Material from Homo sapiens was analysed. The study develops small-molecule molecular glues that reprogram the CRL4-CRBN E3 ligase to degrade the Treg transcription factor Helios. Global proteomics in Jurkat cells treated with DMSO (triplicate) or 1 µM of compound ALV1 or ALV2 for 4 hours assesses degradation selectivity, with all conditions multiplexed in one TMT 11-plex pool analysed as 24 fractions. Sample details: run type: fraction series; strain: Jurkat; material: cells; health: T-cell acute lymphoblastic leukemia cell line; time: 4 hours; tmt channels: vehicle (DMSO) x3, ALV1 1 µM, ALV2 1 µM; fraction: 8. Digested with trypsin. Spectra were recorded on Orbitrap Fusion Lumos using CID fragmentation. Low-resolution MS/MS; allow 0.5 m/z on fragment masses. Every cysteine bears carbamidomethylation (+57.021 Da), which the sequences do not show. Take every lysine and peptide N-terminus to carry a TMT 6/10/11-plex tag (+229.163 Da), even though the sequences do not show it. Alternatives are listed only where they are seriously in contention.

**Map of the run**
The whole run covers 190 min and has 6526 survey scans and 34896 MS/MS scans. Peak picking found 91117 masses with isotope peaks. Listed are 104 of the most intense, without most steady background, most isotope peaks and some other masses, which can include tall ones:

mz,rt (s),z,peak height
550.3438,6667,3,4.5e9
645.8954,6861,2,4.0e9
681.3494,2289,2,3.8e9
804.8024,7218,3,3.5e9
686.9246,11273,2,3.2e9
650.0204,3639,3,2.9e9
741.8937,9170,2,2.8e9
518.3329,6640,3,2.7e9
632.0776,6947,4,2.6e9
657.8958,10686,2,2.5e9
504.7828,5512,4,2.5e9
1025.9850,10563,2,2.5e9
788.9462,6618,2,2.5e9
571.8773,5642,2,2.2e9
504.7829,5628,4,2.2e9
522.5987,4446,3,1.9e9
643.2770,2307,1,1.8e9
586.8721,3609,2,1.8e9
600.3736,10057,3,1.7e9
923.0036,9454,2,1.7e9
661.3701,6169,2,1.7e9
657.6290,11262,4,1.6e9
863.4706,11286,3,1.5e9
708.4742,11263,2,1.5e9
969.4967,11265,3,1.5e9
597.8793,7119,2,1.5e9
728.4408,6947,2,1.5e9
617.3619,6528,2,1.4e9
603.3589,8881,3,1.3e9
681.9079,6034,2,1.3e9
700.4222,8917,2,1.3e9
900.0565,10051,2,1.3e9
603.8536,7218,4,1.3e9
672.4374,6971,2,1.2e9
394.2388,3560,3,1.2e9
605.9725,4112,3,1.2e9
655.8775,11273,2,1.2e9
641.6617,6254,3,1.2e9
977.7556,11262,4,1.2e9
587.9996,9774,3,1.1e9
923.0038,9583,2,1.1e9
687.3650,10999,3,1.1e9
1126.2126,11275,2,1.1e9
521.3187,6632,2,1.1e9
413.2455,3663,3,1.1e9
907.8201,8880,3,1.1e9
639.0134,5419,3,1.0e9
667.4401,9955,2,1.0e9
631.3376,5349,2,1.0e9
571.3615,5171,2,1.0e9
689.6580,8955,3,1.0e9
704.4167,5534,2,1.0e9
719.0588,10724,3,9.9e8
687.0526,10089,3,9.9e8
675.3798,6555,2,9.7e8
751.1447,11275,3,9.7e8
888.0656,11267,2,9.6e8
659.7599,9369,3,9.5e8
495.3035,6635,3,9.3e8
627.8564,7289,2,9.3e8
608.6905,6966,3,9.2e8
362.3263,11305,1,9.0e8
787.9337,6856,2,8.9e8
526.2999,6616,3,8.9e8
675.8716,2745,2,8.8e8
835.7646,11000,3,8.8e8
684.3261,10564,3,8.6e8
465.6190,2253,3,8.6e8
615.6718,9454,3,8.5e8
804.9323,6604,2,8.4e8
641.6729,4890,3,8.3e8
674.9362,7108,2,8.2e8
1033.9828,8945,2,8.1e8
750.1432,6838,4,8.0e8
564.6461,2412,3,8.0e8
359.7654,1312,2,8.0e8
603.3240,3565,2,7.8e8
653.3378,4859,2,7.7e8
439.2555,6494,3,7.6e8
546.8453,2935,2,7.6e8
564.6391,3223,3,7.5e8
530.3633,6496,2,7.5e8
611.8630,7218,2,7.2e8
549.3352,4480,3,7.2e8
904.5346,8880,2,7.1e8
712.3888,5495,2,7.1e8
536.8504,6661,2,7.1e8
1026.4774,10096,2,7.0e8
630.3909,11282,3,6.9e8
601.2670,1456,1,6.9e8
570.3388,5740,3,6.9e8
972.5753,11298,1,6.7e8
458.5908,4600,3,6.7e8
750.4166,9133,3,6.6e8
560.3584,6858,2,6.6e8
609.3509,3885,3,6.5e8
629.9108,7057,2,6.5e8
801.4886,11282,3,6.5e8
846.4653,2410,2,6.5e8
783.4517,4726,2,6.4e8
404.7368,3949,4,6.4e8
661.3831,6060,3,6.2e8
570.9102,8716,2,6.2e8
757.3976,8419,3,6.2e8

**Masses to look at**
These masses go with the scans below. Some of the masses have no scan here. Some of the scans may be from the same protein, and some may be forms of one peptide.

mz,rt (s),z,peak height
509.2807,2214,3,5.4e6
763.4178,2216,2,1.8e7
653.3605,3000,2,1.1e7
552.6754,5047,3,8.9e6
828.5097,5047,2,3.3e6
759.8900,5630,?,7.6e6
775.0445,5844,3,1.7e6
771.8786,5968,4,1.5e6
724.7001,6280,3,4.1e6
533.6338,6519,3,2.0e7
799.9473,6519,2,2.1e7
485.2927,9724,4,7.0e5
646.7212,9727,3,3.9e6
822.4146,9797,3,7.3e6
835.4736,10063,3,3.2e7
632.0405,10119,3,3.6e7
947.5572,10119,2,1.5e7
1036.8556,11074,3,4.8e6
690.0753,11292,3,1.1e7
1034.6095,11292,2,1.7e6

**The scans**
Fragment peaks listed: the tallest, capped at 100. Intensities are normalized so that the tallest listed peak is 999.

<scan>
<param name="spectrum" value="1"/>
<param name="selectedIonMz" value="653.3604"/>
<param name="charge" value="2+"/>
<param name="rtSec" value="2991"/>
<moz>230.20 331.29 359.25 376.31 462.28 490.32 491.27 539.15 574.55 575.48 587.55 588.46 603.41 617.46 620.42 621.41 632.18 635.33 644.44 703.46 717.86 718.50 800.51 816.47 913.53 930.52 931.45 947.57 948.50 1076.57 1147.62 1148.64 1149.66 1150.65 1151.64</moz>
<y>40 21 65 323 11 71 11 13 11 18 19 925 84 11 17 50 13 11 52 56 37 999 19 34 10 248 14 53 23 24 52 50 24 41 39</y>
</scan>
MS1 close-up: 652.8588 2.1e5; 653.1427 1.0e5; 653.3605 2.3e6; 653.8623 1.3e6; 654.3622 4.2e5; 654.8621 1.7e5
Possible sequences:
1. EMIDPDK	0.99
From: Zinc finger protein 346 (ZNF346, Q9UL40)
Assignments: y1 (376.31); y3 (588.46); y4 (703.46); y5 (816.47); y6 (947.57); b1 (359.25); b2 (490.32); b3 (603.41); b4 (718.50); b6 (930.52); a1 (331.29); a2 (462.28); prec-H2O++ (644.44); b6 isotope (931.45); y6 isotope (948.50)

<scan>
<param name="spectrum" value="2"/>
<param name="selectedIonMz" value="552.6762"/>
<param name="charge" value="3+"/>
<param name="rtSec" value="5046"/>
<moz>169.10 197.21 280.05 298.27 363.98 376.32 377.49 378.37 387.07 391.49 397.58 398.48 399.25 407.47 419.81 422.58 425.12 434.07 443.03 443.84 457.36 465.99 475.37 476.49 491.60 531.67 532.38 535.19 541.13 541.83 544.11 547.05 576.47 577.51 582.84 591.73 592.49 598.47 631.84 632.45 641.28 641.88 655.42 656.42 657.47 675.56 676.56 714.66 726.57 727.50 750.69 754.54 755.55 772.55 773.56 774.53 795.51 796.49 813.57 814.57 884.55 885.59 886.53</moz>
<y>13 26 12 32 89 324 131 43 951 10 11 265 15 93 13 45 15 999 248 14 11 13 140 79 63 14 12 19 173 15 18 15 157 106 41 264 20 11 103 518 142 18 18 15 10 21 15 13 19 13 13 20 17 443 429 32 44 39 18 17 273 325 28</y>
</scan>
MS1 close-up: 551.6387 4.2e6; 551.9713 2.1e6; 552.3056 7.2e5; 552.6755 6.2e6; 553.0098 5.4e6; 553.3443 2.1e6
Possible sequences:
1. GPTLGASAPVTVK	0.99
From: E3 ubiquitin-protein ligase MSL2 (MSL2, Q9HCI7)
Assignments: y1 (376.32); y2 (475.37); y3 (576.47); y4 (675.56); y5 (772.55); y5++ (387.07); y6++ (422.58); b6++ (363.98); b7++ (407.47); b8 (884.55); b8++ (443.03); b9++ (491.60); b10++ (541.13); b11++ (591.73); b12++ (641.28); y5-H2O (754.54); b7-H2O (795.51); b7-H2O++ (398.48); b8-H2O++ (434.07); b12-H2O++ (631.84)

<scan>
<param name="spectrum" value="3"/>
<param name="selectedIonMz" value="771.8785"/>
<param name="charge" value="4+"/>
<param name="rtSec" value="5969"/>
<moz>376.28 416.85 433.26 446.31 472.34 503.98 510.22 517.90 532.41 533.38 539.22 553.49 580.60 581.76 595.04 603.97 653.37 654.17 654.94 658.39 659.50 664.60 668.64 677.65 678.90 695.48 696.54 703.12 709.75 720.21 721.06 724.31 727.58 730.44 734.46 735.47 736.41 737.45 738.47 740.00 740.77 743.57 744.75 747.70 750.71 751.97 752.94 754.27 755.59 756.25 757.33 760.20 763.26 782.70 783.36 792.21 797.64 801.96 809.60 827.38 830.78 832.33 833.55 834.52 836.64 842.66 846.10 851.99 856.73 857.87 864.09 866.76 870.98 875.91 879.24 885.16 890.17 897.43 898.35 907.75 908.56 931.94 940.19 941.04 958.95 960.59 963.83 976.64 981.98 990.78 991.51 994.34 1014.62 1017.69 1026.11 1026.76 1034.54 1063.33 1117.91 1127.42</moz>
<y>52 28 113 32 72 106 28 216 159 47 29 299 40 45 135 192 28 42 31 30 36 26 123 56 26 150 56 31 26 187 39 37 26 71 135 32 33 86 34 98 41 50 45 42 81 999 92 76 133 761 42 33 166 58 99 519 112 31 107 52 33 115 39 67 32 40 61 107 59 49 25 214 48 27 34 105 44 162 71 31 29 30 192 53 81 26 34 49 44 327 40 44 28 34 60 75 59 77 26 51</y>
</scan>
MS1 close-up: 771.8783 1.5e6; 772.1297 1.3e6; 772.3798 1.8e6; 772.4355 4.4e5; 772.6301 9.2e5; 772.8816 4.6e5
Possible sequences:
1. FCSLCHATFNDPVM(+15.99)AQQHYVGK	0.99
From: Zinc finger protein 346 (ZNF346, Q9UL40)
Assignments: y1 (376.28); y2 (433.26); y3 (532.41); y4 (695.48); y6 (960.59); y11++ (751.97); y12++ (809.60); y13++ (866.76); y14++ (940.19); y15++ (990.78); b4 (737.45); b5 (897.43); b6 (1034.54); b6++ (517.90); b7++ (553.49); b8++ (603.97); b10++ (734.46); b11++ (792.21); b18+++ (797.64); b19+++ (851.99); y3 isotope (533.38); y4 isotope (696.54); b4 isotope (738.47); b5 isotope (898.35)

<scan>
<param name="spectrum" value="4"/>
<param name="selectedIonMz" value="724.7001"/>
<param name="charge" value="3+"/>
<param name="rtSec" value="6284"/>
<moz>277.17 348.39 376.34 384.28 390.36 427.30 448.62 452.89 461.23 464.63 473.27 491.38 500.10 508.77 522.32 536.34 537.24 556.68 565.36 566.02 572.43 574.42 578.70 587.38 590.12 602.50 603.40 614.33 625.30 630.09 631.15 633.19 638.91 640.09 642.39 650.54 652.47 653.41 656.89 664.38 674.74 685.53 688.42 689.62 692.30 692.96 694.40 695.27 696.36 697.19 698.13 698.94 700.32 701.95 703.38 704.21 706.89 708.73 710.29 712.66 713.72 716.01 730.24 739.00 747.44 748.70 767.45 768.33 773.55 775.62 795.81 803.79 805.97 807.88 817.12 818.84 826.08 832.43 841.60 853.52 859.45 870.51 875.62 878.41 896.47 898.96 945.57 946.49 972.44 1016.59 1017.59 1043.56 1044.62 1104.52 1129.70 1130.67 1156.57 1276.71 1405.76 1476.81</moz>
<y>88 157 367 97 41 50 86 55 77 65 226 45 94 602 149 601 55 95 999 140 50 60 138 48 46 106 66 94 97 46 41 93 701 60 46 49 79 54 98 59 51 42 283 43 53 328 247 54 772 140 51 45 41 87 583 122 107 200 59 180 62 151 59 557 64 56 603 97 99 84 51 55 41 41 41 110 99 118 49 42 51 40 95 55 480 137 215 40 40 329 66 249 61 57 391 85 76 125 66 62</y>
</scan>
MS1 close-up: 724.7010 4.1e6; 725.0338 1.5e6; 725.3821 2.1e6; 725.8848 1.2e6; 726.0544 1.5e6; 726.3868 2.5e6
Possible sequences:
1. TNESGNIALFEACCK	0.99
From: Serine/threonine-protein phosphatase 6 regulatory subunit 3 (PPP6R3, Q5H9R7)
Assignments: y1 (376.34); y2 (536.34); y3 (696.36); y4 (767.45); y4++ (384.28); y5 (896.47); y6 (1043.56); y6++ (522.32); y7 (1156.57); y7++ (578.70); y8++ (614.33); b3 (574.42); b6 (832.43); b7 (945.57); b7++ (473.27); b8 (1016.59); b8++ (508.77); b9 (1129.70); b9++ (565.36); b10 (1276.71); b10++ (638.91); b11 (1405.76); b11++ (703.38); b12 (1476.81); b12++ (739.00); b13++ (818.84); b14++ (898.96); y5-H2O (878.41); b2-H2O (427.30); b5-H2O (700.32); b8-H2O++ (500.10); b11-H2O++ (694.40); y2 isotope (537.24); y3 isotope (697.19); y4 isotope (768.33); b7 isotope (946.49); b8 isotope (1017.59); y6 isotope (1044.62); b9 isotope (1130.67)

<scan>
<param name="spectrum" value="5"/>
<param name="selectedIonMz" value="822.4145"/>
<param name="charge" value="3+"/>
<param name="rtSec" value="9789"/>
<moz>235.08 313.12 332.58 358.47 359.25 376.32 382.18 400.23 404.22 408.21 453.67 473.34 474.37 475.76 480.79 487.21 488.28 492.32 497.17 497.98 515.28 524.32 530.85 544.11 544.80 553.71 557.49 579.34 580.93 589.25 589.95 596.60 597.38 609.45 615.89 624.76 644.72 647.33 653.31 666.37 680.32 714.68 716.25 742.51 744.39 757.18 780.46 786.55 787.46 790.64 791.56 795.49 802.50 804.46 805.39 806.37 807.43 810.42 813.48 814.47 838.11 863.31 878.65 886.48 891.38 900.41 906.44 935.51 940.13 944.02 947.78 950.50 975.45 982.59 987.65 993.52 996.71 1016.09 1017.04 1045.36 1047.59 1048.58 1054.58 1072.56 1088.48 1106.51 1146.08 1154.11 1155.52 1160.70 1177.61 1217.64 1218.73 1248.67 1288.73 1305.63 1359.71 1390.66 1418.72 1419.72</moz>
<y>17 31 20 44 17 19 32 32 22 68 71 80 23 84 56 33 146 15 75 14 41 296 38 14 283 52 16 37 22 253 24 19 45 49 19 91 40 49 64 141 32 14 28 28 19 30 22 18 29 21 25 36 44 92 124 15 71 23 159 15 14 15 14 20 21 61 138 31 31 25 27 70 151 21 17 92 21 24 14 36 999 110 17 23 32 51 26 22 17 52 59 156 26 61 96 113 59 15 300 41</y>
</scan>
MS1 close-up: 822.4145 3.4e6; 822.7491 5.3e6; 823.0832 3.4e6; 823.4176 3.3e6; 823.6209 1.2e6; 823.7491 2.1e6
Possible sequences:
1. EQCCVSLAAGLPHFSSGIFR	0.99
From: Glycogen debranching enzyme (AGL, P35573)
Assignments: y5 (579.34); y6 (666.37); y7 (813.48); y8 (950.50); y8++ (475.76); y9 (1047.59); y9++ (524.32); y10 (1160.70); y10++ (580.93); y11 (1217.64); y11++ (609.45); y12 (1288.73); y13 (1359.71); y13++ (680.32); y15++ (780.46); b2 (487.21); b3 (647.33); b4 (807.43); b5 (906.44); b6 (993.52); b7 (1106.51); b8 (1177.61); b8++ (589.25); b9 (1248.67); b9++ (624.76); b10 (1305.63); b10++ (653.31); b11 (1418.72); b15++ (944.02); b17++ (1016.09); b18++ (1072.56); b19++ (1146.08); y7-H2O (795.49); b6-H2O (975.45); y7 isotope (814.47); y9 isotope (1048.58); y11 isotope (1218.73); b11 isotope (1419.72)

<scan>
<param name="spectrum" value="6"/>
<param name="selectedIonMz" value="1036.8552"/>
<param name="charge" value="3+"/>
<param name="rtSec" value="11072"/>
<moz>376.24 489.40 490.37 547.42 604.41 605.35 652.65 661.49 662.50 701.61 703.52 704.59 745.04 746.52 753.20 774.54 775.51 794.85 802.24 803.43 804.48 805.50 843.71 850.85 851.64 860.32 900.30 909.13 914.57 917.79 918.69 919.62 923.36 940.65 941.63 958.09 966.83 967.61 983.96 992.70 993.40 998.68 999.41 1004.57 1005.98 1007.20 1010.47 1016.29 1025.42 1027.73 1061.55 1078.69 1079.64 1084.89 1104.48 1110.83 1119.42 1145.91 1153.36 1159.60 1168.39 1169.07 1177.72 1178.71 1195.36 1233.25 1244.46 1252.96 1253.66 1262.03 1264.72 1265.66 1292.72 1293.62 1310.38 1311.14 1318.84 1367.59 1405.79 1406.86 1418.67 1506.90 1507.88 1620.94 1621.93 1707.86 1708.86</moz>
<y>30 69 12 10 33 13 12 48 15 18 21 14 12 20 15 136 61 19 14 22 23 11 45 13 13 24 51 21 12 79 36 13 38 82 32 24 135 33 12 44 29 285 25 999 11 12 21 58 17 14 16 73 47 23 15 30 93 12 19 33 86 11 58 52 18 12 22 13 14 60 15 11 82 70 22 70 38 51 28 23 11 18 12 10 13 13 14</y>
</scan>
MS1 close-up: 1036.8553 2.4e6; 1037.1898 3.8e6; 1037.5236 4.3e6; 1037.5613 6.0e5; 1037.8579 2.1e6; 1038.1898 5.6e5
Possible sequences:
1. FGINIPS(+79.97)PEHSNTIDVCNTVDIK	0.90
From: E3 ubiquitin-protein ligase MSL2 (MSL2, Q9HCI7)
Assignments: y1 (376.24); y2 (489.40); y3 (604.41); y4 (703.52); y5 (804.48); y7 (1078.69); y8 (1177.72); y9 (1292.72); y10 (1405.79); y11 (1506.90); y12 (1620.94); y18++ (1168.39); b4 (661.49); b5 (774.54); b14++ (909.13); b15++ (966.83); b16++ (1016.29); b7-H3PO4 (940.65); b13-H3PO4++ (803.43); b14-H3PO4++ (860.32); b15-H3PO4++ (917.79); y17++ or y18-H3PO4++ (1119.42); prec-H3PO4+++ (1004.57); y2 isotope (490.37); y3 isotope (605.35); b4 isotope (662.50); b5 isotope (775.51); y5 isotope (805.50); b7-H3PO4 isotope (941.63); y7 isotope (1079.64); y8 isotope (1178.71); y9 isotope (1293.62); y10 isotope (1406.86); y11 isotope (1507.88); y12 isotope (1621.93)

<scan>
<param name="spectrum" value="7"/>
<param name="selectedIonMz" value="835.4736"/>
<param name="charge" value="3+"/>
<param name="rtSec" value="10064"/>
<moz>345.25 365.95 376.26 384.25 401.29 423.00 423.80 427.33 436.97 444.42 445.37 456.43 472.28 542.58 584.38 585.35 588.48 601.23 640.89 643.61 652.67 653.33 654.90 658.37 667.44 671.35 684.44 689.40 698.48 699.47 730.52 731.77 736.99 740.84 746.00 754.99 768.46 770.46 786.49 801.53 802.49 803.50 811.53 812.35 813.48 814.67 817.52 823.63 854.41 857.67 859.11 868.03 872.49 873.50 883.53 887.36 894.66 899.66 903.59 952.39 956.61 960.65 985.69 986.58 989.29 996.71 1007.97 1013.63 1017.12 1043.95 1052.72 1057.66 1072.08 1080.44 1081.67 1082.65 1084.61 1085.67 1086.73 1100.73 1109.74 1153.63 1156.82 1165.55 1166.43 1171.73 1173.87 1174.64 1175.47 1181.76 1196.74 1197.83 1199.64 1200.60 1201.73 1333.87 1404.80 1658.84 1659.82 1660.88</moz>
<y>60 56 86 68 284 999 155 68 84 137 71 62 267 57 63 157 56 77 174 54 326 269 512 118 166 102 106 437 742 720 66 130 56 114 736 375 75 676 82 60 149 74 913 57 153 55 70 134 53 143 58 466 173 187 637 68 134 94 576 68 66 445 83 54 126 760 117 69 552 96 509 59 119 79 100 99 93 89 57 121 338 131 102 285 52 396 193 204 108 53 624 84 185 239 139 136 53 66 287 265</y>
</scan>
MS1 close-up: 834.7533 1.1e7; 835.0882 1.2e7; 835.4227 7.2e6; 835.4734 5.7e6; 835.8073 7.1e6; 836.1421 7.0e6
Possible sequences:
1. LLQDSLGGSAHSILIANIAPER	0.99
From: Kinesin-like protein KIF22 (KIF22, Q14807)
Assignments: y3 (401.29); y4 (472.28); y5 (585.35); y7 (770.46); y8 (883.53); y9 (996.71); y10 (1109.74); y11 (1196.74); y12 (1333.87); y12++ (667.44); y13 (1404.80); y21++ (1081.67); b2 (456.43); b3 (584.38); b5 (786.49); b6 (899.66); b7 (956.61); b8 (1013.63); b9 (1100.73); b10 (1171.73); b11++ (654.90); b12++ (698.48); b13++ (754.99); b14++ (811.53); b15++ (868.03); b17++ (960.65); b18++ (1017.12); b19++ (1052.72); y3-NH3 (384.25); b5-H2O (768.46); b10-H2O (1153.63); b12-H2O++ (689.40); b14-H2O++ (802.49); b15-H2O++ (859.11); b21-H2O++ (1156.82); y6 or b4 (699.47); b13-H2O++ or y14++ (746.00); b16-H2O++ or y18-H2O++ (894.66); y18++ or b16++ (903.59); y11 isotope (1197.83)

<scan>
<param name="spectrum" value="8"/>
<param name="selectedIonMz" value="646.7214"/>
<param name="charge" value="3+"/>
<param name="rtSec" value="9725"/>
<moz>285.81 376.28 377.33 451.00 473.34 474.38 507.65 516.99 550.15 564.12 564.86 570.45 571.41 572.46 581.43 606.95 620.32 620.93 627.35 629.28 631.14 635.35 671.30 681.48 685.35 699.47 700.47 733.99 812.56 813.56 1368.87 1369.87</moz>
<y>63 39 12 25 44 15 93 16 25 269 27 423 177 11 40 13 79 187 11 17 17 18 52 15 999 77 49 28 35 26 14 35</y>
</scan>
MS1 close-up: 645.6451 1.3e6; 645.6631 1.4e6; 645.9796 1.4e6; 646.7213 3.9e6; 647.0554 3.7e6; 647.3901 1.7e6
Possible sequences:
1. LGSFHELLLEPPK	0.99
From: Serine/threonine-protein phosphatase 6 regulatory subunit 3 (PPP6R3, Q5H9R7)
Assignments: y1 (376.28); y2 (473.34); y3 (570.45); y3++ (285.81); y4 (699.47); y5 (812.56); b6++ (451.00); b7++ (507.65); b8++ (564.12); b9++ (620.32); b10 (1368.87); b10++ (685.35); y1 isotope (377.33); y2 isotope (474.38); y3 isotope (571.41)

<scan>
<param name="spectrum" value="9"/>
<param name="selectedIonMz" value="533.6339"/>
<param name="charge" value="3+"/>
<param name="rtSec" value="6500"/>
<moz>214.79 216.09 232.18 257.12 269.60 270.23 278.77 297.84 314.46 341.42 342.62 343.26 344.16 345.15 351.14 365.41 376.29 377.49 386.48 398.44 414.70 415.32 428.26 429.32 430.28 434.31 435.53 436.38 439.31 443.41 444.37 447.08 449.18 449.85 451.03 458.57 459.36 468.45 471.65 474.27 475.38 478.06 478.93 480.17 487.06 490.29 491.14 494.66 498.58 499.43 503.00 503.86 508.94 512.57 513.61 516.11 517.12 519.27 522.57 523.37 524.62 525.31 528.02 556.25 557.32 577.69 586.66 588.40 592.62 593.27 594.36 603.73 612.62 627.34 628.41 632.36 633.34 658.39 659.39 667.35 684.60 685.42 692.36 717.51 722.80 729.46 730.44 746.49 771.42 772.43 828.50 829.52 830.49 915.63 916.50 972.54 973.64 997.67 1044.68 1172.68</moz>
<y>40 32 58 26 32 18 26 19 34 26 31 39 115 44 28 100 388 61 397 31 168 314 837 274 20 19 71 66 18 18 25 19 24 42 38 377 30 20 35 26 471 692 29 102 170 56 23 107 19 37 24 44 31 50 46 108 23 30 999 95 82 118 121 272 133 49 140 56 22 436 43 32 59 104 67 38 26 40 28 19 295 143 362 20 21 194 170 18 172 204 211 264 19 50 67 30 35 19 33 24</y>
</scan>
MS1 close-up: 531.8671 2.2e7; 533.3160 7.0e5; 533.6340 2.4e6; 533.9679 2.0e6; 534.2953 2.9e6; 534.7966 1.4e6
Possible sequences:
1. LWEAVSGAQPVGR	0.99
From: Zinc finger protein 346 (ZNF346, Q9UL40)
Assignments: y2 (232.18); y4 (428.26); y5 (556.25); y6 (627.34); y8 (771.42); y8++ (386.48); b1 (343.26); b3 (658.39); b4 (729.46); b4++ (365.41); b5 (828.50); b6 (915.63); b6++ (458.57); b7 (972.54); b7++ (487.06); b8++ (522.57); b9++ (586.66); b11++ (684.60); b7-H2O++ (478.06); prec-H2O+++ (528.02); y4 isotope (429.32); y5 isotope (557.32)

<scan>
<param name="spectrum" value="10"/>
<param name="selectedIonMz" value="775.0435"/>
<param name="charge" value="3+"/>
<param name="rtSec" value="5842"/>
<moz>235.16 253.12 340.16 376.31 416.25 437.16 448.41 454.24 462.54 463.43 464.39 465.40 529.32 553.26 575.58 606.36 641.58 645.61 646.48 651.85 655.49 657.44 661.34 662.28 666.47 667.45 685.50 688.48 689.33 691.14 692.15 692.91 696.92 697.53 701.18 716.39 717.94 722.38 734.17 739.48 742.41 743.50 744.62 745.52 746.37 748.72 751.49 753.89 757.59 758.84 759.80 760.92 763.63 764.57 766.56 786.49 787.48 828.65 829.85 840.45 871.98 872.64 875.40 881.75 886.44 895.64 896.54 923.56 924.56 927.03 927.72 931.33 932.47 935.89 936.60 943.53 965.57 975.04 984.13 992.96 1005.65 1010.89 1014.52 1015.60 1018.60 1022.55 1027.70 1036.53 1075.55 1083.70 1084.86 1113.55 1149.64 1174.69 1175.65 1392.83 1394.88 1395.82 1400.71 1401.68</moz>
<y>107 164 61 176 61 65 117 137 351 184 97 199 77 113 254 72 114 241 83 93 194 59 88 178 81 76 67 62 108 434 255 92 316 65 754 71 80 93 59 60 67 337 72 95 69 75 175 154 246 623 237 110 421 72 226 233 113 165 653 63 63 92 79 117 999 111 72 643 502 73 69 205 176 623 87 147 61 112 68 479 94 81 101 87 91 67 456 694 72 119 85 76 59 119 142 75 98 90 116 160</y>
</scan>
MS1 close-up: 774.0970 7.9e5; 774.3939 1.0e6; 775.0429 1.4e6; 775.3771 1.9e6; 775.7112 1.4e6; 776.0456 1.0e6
Possible sequences:
1. WIQEHPECAYNLVNSPH	0.99
From: Glycogen debranching enzyme (AGL, P35573)
Assignments: y2 (253.12); y3 (340.16); y4 (454.24); y5 (553.26); y6 (666.47); y8 (943.53); y9 (1014.52); y10 (1174.69); y12 (1400.71); y12++ (701.18); b1 (416.25); b2 (529.32); b3 (657.44); b4 (786.49); b5 (923.56); b5++ (462.54); b7 (1149.64); b7++ (575.58); b8++ (655.49); b9++ (691.14); b11++ (829.85); b13++ (935.89); b14++ (992.96); y2-H2O (235.16); y4-NH3 (437.16); b10-H2O++ (763.63); b16-H2O++ (1075.55); b4 isotope (787.48)

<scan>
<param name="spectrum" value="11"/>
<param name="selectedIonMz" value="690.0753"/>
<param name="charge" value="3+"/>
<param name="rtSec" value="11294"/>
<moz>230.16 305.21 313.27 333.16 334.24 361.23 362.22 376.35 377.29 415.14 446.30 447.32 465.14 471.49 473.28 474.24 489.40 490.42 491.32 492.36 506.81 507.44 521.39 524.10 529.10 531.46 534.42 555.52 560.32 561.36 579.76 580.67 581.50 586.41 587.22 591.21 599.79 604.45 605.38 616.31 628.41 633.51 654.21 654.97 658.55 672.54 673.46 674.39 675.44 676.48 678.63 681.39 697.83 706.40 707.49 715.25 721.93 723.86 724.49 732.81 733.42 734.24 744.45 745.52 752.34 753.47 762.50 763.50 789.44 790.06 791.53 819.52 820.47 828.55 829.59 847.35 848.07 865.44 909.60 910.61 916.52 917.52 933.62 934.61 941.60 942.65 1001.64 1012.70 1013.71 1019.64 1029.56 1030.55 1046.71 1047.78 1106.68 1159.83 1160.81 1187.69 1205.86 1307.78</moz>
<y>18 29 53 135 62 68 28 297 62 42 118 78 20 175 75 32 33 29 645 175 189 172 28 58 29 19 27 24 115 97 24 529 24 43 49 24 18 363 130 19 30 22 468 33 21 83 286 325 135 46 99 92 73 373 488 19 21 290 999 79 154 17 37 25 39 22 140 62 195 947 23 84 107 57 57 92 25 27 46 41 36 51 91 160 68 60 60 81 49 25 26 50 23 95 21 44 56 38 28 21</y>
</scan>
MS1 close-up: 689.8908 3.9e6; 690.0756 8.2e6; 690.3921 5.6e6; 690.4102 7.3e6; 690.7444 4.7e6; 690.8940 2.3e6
Possible sequences:
1. SVLEGIIAFFSALDK	0.99
From: Fanconi anemia group I protein (FANCI, Q9NVI1)
Assignments: y1 (376.35); y2 (491.32); y3 (604.45); y4 (675.44); y5 (762.50); y6 (909.60); y11++ (706.40); b6 (828.55); b7 (941.60); b7++ (471.49); b8 (1012.70); b8++ (506.81); b9 (1159.83); b9++ (580.67); b10++ (654.21); b13++ (789.44); b14++ (847.35); y3-H2O (586.41); y5-H2O (744.45); b12-H2O++ (723.86); y1 isotope (377.29); y2 isotope (492.36); y3 isotope (605.38); y4 isotope (676.48); y5 isotope (763.50); b8 isotope (1013.71)

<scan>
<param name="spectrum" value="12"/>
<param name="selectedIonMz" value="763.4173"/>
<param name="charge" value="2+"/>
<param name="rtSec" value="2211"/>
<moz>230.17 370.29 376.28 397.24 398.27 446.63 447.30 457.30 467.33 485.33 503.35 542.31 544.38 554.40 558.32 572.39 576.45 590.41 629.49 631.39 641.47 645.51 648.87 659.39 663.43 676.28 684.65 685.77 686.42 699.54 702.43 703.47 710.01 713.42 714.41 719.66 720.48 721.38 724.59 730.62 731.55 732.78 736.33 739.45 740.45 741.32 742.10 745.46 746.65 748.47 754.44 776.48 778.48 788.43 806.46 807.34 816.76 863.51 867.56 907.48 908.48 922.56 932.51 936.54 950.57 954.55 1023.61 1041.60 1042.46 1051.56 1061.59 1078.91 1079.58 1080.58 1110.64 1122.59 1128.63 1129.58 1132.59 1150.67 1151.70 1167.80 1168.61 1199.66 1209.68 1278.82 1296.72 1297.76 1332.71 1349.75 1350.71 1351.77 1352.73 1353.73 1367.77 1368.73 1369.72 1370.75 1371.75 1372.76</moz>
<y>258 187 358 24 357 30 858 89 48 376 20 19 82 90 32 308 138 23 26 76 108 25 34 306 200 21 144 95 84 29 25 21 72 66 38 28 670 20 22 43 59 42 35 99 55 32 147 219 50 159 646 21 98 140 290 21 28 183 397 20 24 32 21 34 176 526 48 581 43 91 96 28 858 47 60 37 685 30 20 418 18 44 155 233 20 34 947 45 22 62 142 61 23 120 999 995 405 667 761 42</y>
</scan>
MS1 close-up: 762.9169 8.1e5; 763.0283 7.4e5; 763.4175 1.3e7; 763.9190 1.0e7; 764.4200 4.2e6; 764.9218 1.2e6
Possible sequences:
1. PASSSFGSEAK	0.99
From: Ribosomal biogenesis protein LAS1L (LAS1L, Q9Y4W2)
Assignments: y1 (376.28); y2 (447.30); y3 (576.45); y4 (663.43); y5 (720.48); y6 (867.56); y7 (954.55); y8 (1041.60); y9 (1128.63); y10 (1199.66); b2 (398.27); b3 (485.33); b4 (572.39); b5 (659.39); b6 (806.46); b7 (863.51); b8 (950.57); b9 (1079.58); b10 (1150.67); y3-H2O (558.32); y4-H2O (645.51); y5-H2O (702.43); y7-H2O (936.54); y8-H2O (1023.61); y9-H2O (1110.64); b3-H2O (467.33); b4-H2O (554.40); b5-H2O (641.47); b6-H2O (788.43); b8-H2O (932.51); b9-H2O (1061.59); b10-H2O (1132.59); a2 (370.29); a3 (457.30); a4 (544.38); a5 (631.39); a6 (778.48); a8 (922.56); a9 (1051.56); a10 (1122.59); prec-H2O++ (754.44); y5 isotope (721.38); b6 isotope (807.34); y8 isotope (1042.46); b9 isotope (1080.58); y9 isotope (1129.58); b10 isotope (1151.70)

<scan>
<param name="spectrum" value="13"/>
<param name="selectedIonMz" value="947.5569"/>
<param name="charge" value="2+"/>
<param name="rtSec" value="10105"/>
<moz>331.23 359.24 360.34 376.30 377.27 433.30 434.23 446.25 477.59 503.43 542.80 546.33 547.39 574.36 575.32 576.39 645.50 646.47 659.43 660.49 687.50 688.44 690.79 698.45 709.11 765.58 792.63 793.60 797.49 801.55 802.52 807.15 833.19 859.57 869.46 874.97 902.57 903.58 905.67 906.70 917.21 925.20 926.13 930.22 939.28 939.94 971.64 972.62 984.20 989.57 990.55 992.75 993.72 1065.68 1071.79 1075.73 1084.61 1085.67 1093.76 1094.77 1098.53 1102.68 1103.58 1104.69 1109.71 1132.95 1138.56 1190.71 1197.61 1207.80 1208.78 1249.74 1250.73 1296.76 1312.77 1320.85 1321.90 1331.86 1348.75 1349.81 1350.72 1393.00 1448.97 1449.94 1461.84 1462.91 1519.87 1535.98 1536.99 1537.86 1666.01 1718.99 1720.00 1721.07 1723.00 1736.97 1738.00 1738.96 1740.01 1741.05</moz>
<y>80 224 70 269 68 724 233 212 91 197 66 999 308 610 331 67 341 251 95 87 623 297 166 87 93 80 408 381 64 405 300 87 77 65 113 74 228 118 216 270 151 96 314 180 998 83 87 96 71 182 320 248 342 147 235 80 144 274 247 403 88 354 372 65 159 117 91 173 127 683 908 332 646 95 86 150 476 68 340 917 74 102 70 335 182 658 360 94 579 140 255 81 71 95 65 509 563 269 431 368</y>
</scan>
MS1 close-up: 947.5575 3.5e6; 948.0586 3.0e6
Possible sequences:
1. ESGAINTSLFVLGK	0.99
From: Kinesin-like protein KIF22 (KIF22, Q14807)
Assignments: y1 (376.30); y2 (433.30); y4 (645.50); y5 (792.63); y6 (905.67); y7 (992.75); y8 (1093.76); y9 (1207.80); y10 (1320.85); y12 (1448.97); y13 (1535.98); b1 (359.24); b2 (446.25); b3 (503.43); b4 (574.36); b5 (687.50); b6 (801.55); b7 (902.57); b8 (989.57); b9 (1102.68); b10 (1249.74); b11 (1348.75); b12 (1461.84); y8-H2O (1075.73); b8-H2O (971.64); b8-NH3 (972.62); b9-H2O (1084.61); b9-NH3 (1085.67); b11-NH3 (1331.86); a1 (331.23); a5 (659.43); y3 or a4 (546.33); b1 isotope (360.34); y1 isotope (377.27); y2 isotope (434.23); b5 isotope (688.44); b7 isotope (903.58)

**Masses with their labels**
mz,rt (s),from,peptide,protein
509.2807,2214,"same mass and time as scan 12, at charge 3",PASSSFGSEAK,LAS1L
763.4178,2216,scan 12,PASSSFGSEAK,LAS1L
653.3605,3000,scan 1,EMIDPDK,ZNF346
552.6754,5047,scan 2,GPTLGASAPVTVK,MSL2
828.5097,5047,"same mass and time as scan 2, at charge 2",GPTLGASAPVTVK,MSL2
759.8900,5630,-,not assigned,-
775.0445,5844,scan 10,WIQEHPECAYNLVNSPH,AGL
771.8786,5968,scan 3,FCSLCHATFNDPVM(+15.99)AQQHYVGK,ZNF346
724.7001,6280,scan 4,TNESGNIALFEACCK,PPP6R3
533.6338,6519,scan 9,LWEAVSGAQPVGR,ZNF346
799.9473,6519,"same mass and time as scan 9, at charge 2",LWEAVSGAQPVGR,ZNF346
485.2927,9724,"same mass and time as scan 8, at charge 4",LGSFHELLLEPPK,PPP6R3
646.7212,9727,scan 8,LGSFHELLLEPPK,PPP6R3
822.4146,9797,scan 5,EQCCVSLAAGLPHFSSGIFR,AGL
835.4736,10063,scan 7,LLQDSLGGSAHSILIANIAPER,KIF22
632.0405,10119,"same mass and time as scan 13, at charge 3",ESGAINTSLFVLGK,KIF22
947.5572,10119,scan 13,ESGAINTSLFVLGK,KIF22
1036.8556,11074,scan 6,FGINIPS(+79.97)PEHSNTIDVCNTVDIK,MSL2
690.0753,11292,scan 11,SVLEGIIAFFSALDK,FANCI
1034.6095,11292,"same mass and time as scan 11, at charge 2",SVLEGIIAFFSALDK,FANCI

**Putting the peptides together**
- Scans 1, 3 and 9: 3 peptides of Zinc finger protein 346 (ZNF346, Q9UL40). These scans cover residues 44-56 and 179-207 of its 294 residues.
- Scans 2 and 6: 2 peptides of E3 ubiquitin-protein ligase MSL2 (MSL2, Q9HCI7). These scans cover residues 205-227 and 363-375 of its 577 residues.
- Scans 4 and 8: 2 peptides of Serine/threonine-protein phosphatase 6 regulatory subunit 3 (PPP6R3, Q5H9R7). These scans cover residues 313-325 and 592-606 of its 873 residues.
- Scans 5 and 10: 2 peptides of Glycogen debranching enzyme (AGL, P35573). These scans cover residues 227-243 and 1078-1097 of its 1532 residues.
- Scans 7 and 13: 2 peptides of Kinesin-like protein KIF22 (KIF22, Q14807). These scans cover residues 293-306 and 328-349 of its 665 residues.